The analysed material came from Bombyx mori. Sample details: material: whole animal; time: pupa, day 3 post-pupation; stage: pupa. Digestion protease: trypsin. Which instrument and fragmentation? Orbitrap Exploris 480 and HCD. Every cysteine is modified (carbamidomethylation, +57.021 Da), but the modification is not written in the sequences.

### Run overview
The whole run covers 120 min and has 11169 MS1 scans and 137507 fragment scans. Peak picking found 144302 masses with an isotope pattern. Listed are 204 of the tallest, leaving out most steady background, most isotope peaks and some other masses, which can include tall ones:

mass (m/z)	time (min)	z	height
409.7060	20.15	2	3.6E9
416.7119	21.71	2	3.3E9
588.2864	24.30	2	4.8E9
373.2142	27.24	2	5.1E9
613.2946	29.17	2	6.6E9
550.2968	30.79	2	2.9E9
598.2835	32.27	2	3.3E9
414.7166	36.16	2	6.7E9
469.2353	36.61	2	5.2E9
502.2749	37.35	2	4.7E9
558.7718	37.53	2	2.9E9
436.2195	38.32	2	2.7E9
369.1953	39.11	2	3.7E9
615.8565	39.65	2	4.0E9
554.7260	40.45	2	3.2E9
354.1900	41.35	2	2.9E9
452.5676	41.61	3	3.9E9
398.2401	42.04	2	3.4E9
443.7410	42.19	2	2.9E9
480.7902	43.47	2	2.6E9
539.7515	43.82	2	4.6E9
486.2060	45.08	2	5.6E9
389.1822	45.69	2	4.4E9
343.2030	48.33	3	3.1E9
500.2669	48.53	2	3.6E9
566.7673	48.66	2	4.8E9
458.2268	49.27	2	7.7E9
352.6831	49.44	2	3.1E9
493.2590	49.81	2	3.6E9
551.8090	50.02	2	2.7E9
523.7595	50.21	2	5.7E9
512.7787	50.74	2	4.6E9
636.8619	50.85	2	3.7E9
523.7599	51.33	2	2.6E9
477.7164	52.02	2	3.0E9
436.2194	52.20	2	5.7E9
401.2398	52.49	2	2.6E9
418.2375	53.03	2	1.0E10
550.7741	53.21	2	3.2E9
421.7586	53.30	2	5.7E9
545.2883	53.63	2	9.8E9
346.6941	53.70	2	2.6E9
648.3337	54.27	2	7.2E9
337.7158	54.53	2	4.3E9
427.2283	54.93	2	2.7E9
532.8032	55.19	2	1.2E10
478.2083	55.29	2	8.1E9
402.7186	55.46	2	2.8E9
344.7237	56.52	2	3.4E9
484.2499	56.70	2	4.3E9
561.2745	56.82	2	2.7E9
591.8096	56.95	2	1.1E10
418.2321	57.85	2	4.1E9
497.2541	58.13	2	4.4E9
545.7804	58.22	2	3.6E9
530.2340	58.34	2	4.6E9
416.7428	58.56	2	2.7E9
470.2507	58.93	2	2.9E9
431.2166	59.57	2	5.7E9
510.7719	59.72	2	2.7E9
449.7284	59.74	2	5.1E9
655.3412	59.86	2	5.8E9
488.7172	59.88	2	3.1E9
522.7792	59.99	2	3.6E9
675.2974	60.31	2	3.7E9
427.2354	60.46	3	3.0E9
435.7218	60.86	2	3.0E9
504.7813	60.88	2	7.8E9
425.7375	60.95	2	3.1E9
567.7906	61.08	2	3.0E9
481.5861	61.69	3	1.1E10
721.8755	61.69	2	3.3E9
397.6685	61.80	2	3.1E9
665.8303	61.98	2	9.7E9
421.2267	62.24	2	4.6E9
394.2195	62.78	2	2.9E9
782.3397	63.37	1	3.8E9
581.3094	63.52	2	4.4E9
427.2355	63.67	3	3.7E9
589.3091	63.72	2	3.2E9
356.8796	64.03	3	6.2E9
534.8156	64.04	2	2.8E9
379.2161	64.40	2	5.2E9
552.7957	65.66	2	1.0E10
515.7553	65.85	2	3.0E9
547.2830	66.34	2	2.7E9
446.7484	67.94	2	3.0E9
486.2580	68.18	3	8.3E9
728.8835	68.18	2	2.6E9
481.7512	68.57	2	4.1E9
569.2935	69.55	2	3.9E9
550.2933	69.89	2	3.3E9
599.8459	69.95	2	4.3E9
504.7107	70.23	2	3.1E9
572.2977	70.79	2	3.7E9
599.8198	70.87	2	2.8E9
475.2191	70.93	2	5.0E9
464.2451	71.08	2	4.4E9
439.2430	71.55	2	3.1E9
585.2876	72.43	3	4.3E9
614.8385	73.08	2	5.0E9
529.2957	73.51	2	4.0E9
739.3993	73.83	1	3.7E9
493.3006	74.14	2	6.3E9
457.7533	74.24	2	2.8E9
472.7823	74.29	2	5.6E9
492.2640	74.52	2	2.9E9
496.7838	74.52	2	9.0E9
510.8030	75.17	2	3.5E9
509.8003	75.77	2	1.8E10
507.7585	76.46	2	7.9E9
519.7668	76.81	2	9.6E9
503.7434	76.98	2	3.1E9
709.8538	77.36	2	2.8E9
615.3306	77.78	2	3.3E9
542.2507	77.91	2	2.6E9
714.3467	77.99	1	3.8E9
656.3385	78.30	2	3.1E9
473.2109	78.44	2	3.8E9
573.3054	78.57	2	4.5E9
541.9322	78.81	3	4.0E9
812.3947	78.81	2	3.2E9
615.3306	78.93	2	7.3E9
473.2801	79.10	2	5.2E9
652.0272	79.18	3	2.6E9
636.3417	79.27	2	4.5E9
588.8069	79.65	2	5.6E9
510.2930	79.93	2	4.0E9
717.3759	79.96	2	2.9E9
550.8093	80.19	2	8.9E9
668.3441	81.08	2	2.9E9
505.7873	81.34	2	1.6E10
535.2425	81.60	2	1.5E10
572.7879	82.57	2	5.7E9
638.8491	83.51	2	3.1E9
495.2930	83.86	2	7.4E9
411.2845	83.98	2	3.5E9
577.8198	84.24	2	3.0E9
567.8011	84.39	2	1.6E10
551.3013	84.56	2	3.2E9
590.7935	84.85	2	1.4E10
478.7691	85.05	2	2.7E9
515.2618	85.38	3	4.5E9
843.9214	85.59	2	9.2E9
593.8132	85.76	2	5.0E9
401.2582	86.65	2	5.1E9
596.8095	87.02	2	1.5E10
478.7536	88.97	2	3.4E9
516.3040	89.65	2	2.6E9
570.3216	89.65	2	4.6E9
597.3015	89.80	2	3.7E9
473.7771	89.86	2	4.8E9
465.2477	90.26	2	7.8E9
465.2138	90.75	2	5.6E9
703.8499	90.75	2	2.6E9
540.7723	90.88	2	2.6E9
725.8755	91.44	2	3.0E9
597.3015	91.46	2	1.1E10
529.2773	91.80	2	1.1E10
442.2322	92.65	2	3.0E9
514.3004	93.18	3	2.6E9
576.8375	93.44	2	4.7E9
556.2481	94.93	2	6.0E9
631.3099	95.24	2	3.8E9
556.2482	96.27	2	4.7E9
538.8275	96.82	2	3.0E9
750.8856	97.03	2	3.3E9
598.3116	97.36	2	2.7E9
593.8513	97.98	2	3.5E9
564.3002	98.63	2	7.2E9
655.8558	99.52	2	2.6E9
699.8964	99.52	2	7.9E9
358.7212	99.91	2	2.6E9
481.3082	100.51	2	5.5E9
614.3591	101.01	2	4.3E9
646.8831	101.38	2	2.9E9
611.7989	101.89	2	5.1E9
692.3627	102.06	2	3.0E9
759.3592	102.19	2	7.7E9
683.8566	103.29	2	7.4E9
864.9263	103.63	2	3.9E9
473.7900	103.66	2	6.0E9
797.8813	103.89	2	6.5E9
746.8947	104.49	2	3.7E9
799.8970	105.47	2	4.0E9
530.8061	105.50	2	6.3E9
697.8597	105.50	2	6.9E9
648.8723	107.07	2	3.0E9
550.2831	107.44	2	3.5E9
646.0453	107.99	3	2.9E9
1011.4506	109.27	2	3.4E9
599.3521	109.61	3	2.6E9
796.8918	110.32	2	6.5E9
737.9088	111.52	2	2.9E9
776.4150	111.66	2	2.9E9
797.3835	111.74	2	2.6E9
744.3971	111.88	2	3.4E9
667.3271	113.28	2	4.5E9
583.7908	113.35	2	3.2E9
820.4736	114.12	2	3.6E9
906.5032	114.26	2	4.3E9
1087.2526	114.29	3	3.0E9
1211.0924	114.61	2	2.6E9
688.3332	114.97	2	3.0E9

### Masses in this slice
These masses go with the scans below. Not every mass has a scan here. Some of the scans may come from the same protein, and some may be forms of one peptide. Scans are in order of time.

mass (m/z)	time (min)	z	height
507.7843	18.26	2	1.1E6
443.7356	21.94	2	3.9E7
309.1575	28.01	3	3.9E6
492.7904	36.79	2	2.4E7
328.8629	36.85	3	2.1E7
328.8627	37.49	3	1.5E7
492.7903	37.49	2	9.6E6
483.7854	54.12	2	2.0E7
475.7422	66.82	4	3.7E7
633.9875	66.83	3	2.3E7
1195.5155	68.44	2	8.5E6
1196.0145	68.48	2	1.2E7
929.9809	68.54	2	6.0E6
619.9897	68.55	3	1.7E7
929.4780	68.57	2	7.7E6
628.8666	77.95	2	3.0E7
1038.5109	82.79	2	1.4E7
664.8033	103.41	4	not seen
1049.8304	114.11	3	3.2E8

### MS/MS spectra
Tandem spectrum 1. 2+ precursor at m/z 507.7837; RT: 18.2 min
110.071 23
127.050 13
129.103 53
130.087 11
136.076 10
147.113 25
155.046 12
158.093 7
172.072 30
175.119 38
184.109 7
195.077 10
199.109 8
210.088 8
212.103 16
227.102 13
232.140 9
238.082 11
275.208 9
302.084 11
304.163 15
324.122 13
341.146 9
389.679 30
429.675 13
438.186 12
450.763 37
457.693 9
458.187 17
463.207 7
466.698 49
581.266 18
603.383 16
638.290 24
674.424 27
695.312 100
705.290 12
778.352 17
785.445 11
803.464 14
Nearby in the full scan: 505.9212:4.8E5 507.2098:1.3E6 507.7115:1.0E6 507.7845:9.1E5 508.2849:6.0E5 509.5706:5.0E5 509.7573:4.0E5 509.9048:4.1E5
Identified fragments:
  147.113 y1
  275.208 y2
  603.383 y6
  674.424 y7
  803.464 y8
  450.763 y9^2
  212.103 b2
  341.146 b3
  129.103 y1-H2O
  130.087 y1-NH3
  195.077 b2-NH3
  324.122 b3-NH3
  184.109 a2
Candidates, best first: {"NPEAGATVKK": "99%"}
Source protein: RRM domain-containing protein (A0A8R2LUT6)

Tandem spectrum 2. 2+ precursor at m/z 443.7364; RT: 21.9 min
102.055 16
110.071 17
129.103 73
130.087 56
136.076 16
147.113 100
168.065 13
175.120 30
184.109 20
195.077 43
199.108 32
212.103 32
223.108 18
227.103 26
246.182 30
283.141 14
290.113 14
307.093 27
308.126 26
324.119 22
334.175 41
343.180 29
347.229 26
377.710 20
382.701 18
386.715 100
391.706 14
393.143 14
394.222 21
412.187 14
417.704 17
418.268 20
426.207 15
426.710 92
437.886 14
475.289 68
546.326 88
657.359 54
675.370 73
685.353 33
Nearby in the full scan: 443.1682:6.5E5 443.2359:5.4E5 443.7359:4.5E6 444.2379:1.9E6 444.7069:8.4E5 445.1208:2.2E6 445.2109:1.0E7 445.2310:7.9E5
Compared with scan 1, this peptide measures about 128.09 Da lighter. Recurring here: scan 1's b2 and y1. Shifted by that mass, divided by the ion's charge: that scan's y6 to 475.289 (y5 here), y7 to 546.326 (y6 here), y8 to 675.370 (y7 here), y9^2 to 386.715 (y8^2 here).
Identified fragments:
  147.113 y1
  246.182 y2
  347.229 y3
  418.268 y4
  475.289 y5
  546.326 y6
  675.370 y7
  386.715 y8^2
  212.103 b2
  412.187 b4
  129.103 y1-H2O
  130.087 y1-NH3
  657.359 y7-H2O
  377.710 y8-H2O^2
  195.077 b2-NH3
  324.119 b3-NH3
  184.109 a2
  199.108 internal PE-CO
  227.103 internal PE
  102.055 immonium E
Candidates, best first: {"NPEAGATVK": "99%"}
Source protein: RRM domain-containing protein (A0A8R2LUT6)

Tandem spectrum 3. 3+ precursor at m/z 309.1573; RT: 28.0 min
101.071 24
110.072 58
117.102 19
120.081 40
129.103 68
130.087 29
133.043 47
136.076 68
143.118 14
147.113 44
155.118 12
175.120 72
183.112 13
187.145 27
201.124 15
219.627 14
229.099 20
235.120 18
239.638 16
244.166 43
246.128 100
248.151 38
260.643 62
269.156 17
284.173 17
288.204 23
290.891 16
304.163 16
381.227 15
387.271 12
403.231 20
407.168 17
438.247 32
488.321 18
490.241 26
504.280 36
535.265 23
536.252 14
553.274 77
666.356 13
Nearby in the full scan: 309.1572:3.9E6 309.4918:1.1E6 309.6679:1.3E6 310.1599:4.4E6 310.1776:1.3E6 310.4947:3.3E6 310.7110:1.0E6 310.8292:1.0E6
Identified fragments:
  147.113 y1
  284.173 y2
  381.227 y3
  438.247 y4
  219.627 y4^2
  553.274 y5
  666.356 y6
  129.103 y1-H2O
  130.087 y1-NH3
  536.252 y5-NH3
  407.168 internal N[+0.9840]GPH
  110.072 immonium H
  133.043 immonium C(cam)
Candidates, best first: {"VCLN[+0.9840]GPHK": "99%"}
Source protein: RRM domain-containing protein (A0A8R2LUT6)

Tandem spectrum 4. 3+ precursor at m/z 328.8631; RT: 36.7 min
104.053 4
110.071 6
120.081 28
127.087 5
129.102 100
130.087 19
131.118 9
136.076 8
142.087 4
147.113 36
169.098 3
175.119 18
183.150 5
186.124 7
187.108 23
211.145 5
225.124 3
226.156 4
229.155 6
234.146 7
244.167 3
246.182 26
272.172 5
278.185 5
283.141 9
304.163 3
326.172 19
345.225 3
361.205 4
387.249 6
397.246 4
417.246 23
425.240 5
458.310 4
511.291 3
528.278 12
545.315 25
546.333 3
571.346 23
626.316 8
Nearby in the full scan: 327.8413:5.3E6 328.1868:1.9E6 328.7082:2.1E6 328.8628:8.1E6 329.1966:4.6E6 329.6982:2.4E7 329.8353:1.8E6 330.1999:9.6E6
Identified fragments:
  147.113 y1
  246.182 y2
  361.205 y3
  571.346 y5
  511.291 b5
  129.102 y1-H2O
  130.087 y1-NH3
  229.155 y2-NH3
  326.172 internal PLD
  425.240 internal PLDV
Candidates, best first: {"IN[+0.9840]GKPLDVK": "95%"}
Source protein: RRM domain-containing protein (A0A8R2LUT6)

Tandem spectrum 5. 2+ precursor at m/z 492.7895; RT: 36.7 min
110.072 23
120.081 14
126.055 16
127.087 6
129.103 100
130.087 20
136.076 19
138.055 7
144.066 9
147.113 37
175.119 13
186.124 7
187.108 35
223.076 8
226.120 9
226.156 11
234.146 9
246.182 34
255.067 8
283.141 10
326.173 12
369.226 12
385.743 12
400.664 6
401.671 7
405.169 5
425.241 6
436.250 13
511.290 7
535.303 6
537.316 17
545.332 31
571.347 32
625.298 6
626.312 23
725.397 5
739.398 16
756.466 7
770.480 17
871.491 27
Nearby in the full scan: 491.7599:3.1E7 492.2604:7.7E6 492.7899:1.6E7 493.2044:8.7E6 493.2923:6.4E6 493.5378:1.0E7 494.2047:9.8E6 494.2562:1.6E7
Same neutral mass as scan 4, at another charge and at about the same time. The peaks in common include scan 4's b5, y1, y2 and y5.
Identified fragments:
  147.113 y1
  246.182 y2
  571.347 y5
  756.466 y7
  871.491 y8
  436.250 y8^2
  511.290 b5
  739.398 b7
  129.103 y1-H2O
  130.087 y1-NH3
  326.173 internal PLD
  425.241 internal PLDV
Candidates, best first: {"IN[+0.9840]GKPLDVK": "99%"}
Source protein: RRM domain-containing protein (A0A8R2LUT6)

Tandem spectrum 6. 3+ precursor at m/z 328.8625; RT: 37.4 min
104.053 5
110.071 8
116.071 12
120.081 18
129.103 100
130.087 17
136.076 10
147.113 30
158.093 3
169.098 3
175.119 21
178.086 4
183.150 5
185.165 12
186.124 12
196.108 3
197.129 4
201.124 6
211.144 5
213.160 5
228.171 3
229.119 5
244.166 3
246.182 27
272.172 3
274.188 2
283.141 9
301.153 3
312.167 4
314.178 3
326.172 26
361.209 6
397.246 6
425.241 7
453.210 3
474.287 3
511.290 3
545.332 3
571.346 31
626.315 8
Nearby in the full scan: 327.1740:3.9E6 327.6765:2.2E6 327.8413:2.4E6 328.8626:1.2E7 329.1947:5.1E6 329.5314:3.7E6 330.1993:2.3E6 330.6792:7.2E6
The same neutral mass as scan 5, at another charge. Shared peaks include scan 5's b5, y1, y2 and y5.
Identified fragments:
  147.113 y1
  246.182 y2
  361.209 y3
  571.346 y5
  229.119 b2
  511.290 b5
  129.103 y1-H2O
  130.087 y1-NH3
  228.171 y2-H2O
  201.124 a2
  301.153 internal N[+0.9840]GK
  326.172 internal PLD
  425.241 internal PLDV
Candidates, best first: {"IN[+0.9840]GKPLDVK": "98%"}
Source protein: RRM domain-containing protein (A0A8R2LUT6)

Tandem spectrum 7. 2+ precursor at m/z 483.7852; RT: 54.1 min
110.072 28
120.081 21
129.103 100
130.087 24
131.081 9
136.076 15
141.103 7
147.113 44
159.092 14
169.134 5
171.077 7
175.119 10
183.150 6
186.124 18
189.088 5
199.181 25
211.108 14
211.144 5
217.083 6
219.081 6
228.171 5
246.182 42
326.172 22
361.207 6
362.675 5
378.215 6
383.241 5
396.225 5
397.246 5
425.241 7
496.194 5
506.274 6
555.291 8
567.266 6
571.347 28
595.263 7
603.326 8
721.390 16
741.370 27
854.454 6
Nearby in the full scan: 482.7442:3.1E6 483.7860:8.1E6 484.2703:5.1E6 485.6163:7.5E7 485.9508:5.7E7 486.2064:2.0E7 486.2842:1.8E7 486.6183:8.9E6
Relative to scan 5, the neutral mass is about 18.01 Da lighter. Shared peaks include scan 5's y1, y2 and y5. Moved by the same mass: scan 5's b7 to 721.390.
Identified fragments:
  147.113 y1
  246.182 y2
  361.207 y3
  571.347 y5
  211.108 b2
  396.225 b4
  721.390 b7
  129.103 y1-H2O
  130.087 y1-NH3
  228.171 y2-H2O
  378.215 b4-H2O
  326.172 internal PLD
  425.241 internal PLDV
Candidates, best first: {"IN[-17.0265]GKPLDVK": "75%"}
Source protein: RRM domain-containing protein (A0A8R2LUT6), if the peptide is right

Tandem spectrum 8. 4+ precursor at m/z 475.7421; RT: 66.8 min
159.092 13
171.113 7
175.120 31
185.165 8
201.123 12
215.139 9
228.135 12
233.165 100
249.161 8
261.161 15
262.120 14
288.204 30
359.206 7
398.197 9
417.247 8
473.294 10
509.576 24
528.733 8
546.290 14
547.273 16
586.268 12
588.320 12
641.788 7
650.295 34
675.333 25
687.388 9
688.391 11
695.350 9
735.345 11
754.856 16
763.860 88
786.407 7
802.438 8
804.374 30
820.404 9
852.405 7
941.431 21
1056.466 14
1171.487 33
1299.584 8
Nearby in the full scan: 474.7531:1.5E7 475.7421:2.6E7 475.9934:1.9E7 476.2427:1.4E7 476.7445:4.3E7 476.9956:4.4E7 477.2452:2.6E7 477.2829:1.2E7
Identified fragments:
  175.120 y1
  288.204 y2
  417.247 y3
  546.290 y4
  675.333 y5
  804.374 y6
  941.431 y7
  1056.466 y8
  528.733 y8^2
  1171.487 y9
  1299.584 y10
  650.295 y10^2
  735.345 y12^2
  763.860 y13^2
  509.576 y13^3
  820.404 y14^2
  547.273 y14^3
  261.161 b2
  641.788 y10-NH3^2
  754.856 y13-H2O^2
  233.165 a2
  171.113 internal IG
  228.135 internal IGG
Candidates, best first: {"LFIGGIKDDHEEEELR": "99%"}
Source protein: RRM domain-containing protein (A0A8R2LUT6)

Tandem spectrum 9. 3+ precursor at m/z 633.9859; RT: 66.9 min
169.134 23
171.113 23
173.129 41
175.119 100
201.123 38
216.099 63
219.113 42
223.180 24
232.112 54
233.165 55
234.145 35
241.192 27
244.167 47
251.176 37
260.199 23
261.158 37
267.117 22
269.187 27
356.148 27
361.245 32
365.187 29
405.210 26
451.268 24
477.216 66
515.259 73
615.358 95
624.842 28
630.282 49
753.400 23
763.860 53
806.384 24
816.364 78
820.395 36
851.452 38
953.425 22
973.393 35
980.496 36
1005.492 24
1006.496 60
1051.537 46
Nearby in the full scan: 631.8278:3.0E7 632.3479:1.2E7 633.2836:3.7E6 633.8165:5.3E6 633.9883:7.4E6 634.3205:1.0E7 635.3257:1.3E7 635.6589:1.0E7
Same neutral mass as scan 8, at another charge and at about the same time. Shared peaks include that scan's b2, y1, y13^2 and y14^2.
Identified fragments:
  175.119 y1
  763.860 y13^2
  820.395 y14^2
  261.158 b2
  233.165 a2
Candidates, best first: {"LFIGGIKDDHEEEELR": "60%"}
Source protein: RRM domain-containing protein (A0A8R2LUT6), if the peptide is right

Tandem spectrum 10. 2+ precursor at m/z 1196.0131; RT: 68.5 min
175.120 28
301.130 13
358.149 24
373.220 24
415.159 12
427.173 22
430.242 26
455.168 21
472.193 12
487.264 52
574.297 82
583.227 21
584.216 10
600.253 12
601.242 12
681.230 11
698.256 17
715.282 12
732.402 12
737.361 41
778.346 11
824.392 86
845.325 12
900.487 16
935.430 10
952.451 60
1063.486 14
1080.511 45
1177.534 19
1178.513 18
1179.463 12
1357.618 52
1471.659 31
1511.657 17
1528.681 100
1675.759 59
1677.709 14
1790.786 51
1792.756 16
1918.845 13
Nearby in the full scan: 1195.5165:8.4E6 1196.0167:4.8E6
Identified fragments:
  175.120 y1
  373.220 y3
  430.242 y4
  487.264 y5
  574.297 y6
  737.361 y7
  824.392 y8
  952.451 y9
  1080.511 y10
  1357.618 y12
  1471.659 y13
  1528.681 y14
  1675.759 y15
  1790.786 y16
  1918.845 y17
  301.130 b3
  358.149 b4
  472.193 b5
  600.253 b6
  715.282 b7
  935.430 y9-NH3
  1063.486 y10-NH3
  1177.534 y11-NH3
  1511.657 y14-NH3
  455.168 b5-NH3
  583.227 b6-NH3
  698.256 b7-NH3
  845.325 b8-NH3
  1179.463 b11-NH3
  415.159 internal GNQD
Candidates, best first: {"GGWGNQDFGNYNQQSYSGGPTR selected as M+1": "99%"}
Source protein: RRM domain-containing protein (A0A8R2LUT6)

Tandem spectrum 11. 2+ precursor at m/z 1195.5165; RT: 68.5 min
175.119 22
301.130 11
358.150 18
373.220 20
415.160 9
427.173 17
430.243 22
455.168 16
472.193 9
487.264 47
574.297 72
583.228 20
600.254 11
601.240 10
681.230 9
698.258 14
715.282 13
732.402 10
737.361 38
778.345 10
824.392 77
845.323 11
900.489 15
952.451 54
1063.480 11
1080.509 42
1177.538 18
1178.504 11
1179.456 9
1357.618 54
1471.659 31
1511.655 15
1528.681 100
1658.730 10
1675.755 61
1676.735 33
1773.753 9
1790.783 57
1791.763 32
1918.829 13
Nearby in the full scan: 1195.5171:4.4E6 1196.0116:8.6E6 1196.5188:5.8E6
Identified fragments:
  175.119 y1
  373.220 y3
  430.243 y4
  487.264 y5
  574.297 y6
  737.361 y7
  824.392 y8
  952.451 y9
  1080.509 y10
  1357.618 y12
  1471.659 y13
  1528.681 y14
  1675.755 y15
  1790.783 y16
  1918.829 y17
  301.130 b3
  358.150 b4
  472.193 b5
  600.254 b6
  715.282 b7
  1063.480 y10-NH3
  1511.655 y14-NH3
  1658.730 y15-NH3
  1773.753 y16-NH3
  455.168 b5-NH3
  583.228 b6-NH3
  698.258 b7-NH3
  845.323 b8-NH3
  1179.456 b11-NH3
  415.160 internal GNQD
Candidates, best first: {"GGWGNQDFGNYNQQSYSGGPTR": "99%"}
Source protein: RRM domain-containing protein (A0A8R2LUT6)

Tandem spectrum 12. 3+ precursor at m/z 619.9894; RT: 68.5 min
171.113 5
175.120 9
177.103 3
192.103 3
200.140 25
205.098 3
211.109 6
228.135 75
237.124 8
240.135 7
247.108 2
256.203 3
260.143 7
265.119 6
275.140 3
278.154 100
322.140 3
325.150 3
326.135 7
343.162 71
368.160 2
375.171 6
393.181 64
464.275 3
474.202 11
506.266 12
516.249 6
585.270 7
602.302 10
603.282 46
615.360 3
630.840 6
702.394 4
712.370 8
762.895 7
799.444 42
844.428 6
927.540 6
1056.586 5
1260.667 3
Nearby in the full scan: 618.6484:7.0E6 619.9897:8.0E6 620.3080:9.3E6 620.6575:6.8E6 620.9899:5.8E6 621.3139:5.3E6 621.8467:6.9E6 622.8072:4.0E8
Identified fragments:
  175.120 y1
  615.360 y5
  702.394 y6
  799.444 y7
  927.540 y8
  464.275 y8^2
  1056.586 y9
  1260.667 y11
  630.840 y11^2
  712.370 y12^2
  762.895 y13^2
  844.428 y14^2
  171.113 b2
Candidates, best first: {"GIYTYGFEKPSAIQQR": "99%"}
Source protein: RNA helicase (692360, Q0PZE7)

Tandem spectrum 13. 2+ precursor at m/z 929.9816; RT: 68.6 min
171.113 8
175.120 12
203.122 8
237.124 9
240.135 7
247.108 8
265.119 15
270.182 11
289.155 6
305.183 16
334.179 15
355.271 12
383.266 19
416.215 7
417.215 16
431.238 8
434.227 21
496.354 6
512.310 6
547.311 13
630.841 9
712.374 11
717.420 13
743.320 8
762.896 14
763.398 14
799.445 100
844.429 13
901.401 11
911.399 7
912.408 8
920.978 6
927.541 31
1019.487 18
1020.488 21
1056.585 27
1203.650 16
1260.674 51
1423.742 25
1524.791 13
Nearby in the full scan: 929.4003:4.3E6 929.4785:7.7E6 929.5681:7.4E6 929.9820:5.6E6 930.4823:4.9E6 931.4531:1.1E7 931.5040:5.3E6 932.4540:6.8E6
Identified fragments:
  175.120 y1
  431.238 y3
  799.445 y7
  927.541 y8
  1056.585 y9
  1203.650 y10
  1260.674 y11
  630.841 y11^2
  1423.742 y12
  712.374 y12^2
  1524.791 y13
  762.896 y13^2
  844.429 y14^2
  171.113 b2
  334.179 b3
  417.215 b4-H2O
  920.978 parent-NH3^2
  237.124 internal YT-CO
  247.108 internal YT-H2O
  265.119 internal YT
  763.398 y13^2+i
Candidates, best first: {"GIYTYGFEKPSAIQQR selected as M+1": "99%"}
Source protein: RNA helicase (692360, Q0PZE7)

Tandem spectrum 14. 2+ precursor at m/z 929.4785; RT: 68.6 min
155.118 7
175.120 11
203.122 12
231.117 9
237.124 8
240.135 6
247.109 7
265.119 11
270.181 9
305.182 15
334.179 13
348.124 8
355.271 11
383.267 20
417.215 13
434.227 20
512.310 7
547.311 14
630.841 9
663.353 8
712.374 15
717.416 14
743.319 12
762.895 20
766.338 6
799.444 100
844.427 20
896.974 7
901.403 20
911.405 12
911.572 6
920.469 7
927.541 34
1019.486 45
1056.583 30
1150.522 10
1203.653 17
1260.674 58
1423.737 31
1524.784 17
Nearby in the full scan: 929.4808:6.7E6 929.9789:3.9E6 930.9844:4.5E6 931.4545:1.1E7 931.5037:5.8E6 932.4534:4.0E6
Same neutral mass as scan 12, in a different charge state and at about the same time. The peaks in common include scan 12's y7, y8, y9, y11, y11^2, y12^2, y13^2 and y14^2.
Identified fragments:
  175.120 y1
  799.444 y7
  927.541 y8
  1056.583 y9
  1203.653 y10
  1260.674 y11
  630.841 y11^2
  1423.737 y12
  712.374 y12^2
  1524.784 y13
  762.895 y13^2
  844.427 y14^2
  334.179 b3
  417.215 b4-H2O
  920.469 parent-H2O^2
  237.124 internal YT-CO
  247.109 internal YT-H2O
  265.119 internal YT
Candidates, best first: {"GIYTYGFEKPSAIQQR": "99%"}
Source protein: RNA helicase (692360, Q0PZE7)

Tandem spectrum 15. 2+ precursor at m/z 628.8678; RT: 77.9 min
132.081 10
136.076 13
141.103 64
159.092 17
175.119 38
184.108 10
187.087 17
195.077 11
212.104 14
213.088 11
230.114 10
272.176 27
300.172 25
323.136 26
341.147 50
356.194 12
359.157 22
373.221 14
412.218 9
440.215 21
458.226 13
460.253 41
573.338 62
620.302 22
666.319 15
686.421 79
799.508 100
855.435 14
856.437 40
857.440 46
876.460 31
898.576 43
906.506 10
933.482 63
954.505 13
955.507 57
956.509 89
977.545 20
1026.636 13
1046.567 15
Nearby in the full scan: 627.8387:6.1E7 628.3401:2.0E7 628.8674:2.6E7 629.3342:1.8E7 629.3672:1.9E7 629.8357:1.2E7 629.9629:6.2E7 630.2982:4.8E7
Identified fragments:
  175.119 y1
  373.221 y3
  460.253 y4
  573.338 y5
  686.421 y6
  799.508 y7
  898.576 y8
  1026.636 y9
  359.157 b3
  458.226 b4
  356.194 y3-NH3
  213.088 b2-H2O
  341.147 b3-H2O
  440.215 b4-H2O
  212.104 internal TQ-H2O
  230.114 internal TQ
Candidates, best first: {"ETQVLILSPTR": "99%"}
Source protein: RNA helicase (692360, Q0PZE7)

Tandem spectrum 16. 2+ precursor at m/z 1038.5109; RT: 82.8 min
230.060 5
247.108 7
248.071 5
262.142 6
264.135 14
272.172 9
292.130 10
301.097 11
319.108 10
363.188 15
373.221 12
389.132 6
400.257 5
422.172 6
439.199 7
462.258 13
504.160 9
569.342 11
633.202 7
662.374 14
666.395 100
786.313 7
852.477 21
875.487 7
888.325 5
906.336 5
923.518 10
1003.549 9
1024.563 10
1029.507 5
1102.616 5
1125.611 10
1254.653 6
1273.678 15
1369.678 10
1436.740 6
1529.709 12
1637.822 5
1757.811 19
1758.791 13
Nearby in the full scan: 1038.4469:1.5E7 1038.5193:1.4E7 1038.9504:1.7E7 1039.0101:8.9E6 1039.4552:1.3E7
Identified fragments:
  262.142 y2
  363.188 y3
  462.258 y4
  662.374 y6
  875.487 y8
  1003.549 y9
  1102.616 y10
  1273.678 y12
  1436.740 y13
  1637.822 y15
  292.130 b2
  439.199 b3
  422.172 b3-NH3
  786.313 b6-NH3
  264.135 a2
  1029.507 parent-H2O^2
Candidates, best first: {"QYFSNYGNVQNVSIVTDK": "99%"}
Source protein: RRM domain-containing protein (A0A8R2LUT6)
Apparently also in the isolation window: CSAPMCDETTAWPPVTPR, 2+, precursor 1038.45. Ions: b2 248.071, y2 272.172, b3 319.108, y3 373.221, y5 569.342, y6 666.395, y7 852.477, y8 923.518, y9 1024.563, y10 1125.611, y11 1254.653, y12 1369.678, y13 1529.709, y15 1757.811

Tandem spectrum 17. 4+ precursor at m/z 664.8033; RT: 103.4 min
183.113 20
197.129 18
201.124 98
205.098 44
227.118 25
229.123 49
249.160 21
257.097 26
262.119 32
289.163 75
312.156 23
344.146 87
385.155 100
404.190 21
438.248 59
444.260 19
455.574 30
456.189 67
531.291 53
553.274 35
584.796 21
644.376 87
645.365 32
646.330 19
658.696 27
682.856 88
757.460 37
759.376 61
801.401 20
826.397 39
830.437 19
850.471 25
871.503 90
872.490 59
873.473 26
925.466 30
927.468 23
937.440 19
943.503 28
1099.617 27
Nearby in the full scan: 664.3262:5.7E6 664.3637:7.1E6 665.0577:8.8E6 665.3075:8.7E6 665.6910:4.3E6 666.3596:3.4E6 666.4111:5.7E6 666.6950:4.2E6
Identified fragments:
  438.248 y4
  553.274 y5
  826.397 y7
  925.466 y8
  584.796 y10^2
  682.856 y12^2
  455.574 y12^3
  205.098 b2
  262.119 b3
  312.156 internal DPV
Candidates, best first: {"GFGFVEFDDYDPVDKVCLN[+0.9840]GPHK": "90%"}
Source protein: RRM domain-containing protein (A0A8R2LUT6)

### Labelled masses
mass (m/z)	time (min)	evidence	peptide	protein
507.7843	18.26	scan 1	NPEAGATVKK	RRM domain-containing protein (A0A8R2LUT6)
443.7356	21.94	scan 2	NPEAGATVK	RRM domain-containing protein (A0A8R2LUT6)
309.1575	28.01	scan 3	VCLN[+0.9840]GPHK	RRM domain-containing protein (A0A8R2LUT6)
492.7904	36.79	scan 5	IN[+0.9840]GKPLDVK	RRM domain-containing protein (A0A8R2LUT6)
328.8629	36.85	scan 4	IN[+0.9840]GKPLDVK	RRM domain-containing protein (A0A8R2LUT6)
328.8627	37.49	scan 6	IN[+0.9840]GKPLDVK	RRM domain-containing protein (A0A8R2LUT6)
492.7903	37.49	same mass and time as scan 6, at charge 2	IN[+0.9840]GKPLDVK	RRM domain-containing protein (A0A8R2LUT6)
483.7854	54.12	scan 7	IN[-17.0265]GKPLDVK (uncertain)	RRM domain-containing protein (A0A8R2LUT6), if the peptide is right
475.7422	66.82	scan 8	LFIGGIKDDHEEEELR	RRM domain-containing protein (A0A8R2LUT6)
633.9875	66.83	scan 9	LFIGGIKDDHEEEELR (uncertain)	RRM domain-containing protein (A0A8R2LUT6), if the peptide is right
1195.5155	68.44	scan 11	GGWGNQDFGNYNQQSYSGGPTR	RRM domain-containing protein (A0A8R2LUT6)
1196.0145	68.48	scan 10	GGWGNQDFGNYNQQSYSGGPTR selected as M+1	RRM domain-containing protein (A0A8R2LUT6)
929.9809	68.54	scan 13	GIYTYGFEKPSAIQQR selected as M+1	RNA helicase (Q0PZE7)
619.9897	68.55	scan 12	GIYTYGFEKPSAIQQR	RNA helicase (Q0PZE7)
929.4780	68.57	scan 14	GIYTYGFEKPSAIQQR	RNA helicase (Q0PZE7)
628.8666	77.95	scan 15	ETQVLILSPTR	RNA helicase (Q0PZE7)
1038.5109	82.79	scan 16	QYFSNYGNVQNVSIVTDK	RRM domain-containing protein (A0A8R2LUT6)
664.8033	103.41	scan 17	GFGFVEFDDYDPVDKVCLN[+0.9840]GPHK	RRM domain-containing protein (A0A8R2LUT6)
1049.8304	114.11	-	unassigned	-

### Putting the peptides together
- Scans 1, 2, 3, 4, 5, 6, 8, 10, 11, 16 and 17: 8 peptides of RRM domain-containing protein (A0A8R2LUT6). These scans cover residues 100-143, 150-181 and 255-276 of its 317 residues. Scans 7 and 9 may belong here too.
- Scans 12, 13, 14 and 15: 2 peptides of RNA helicase (692360, Q0PZE7). These scans cover residues 46-61 and 100-110 of its 405 residues.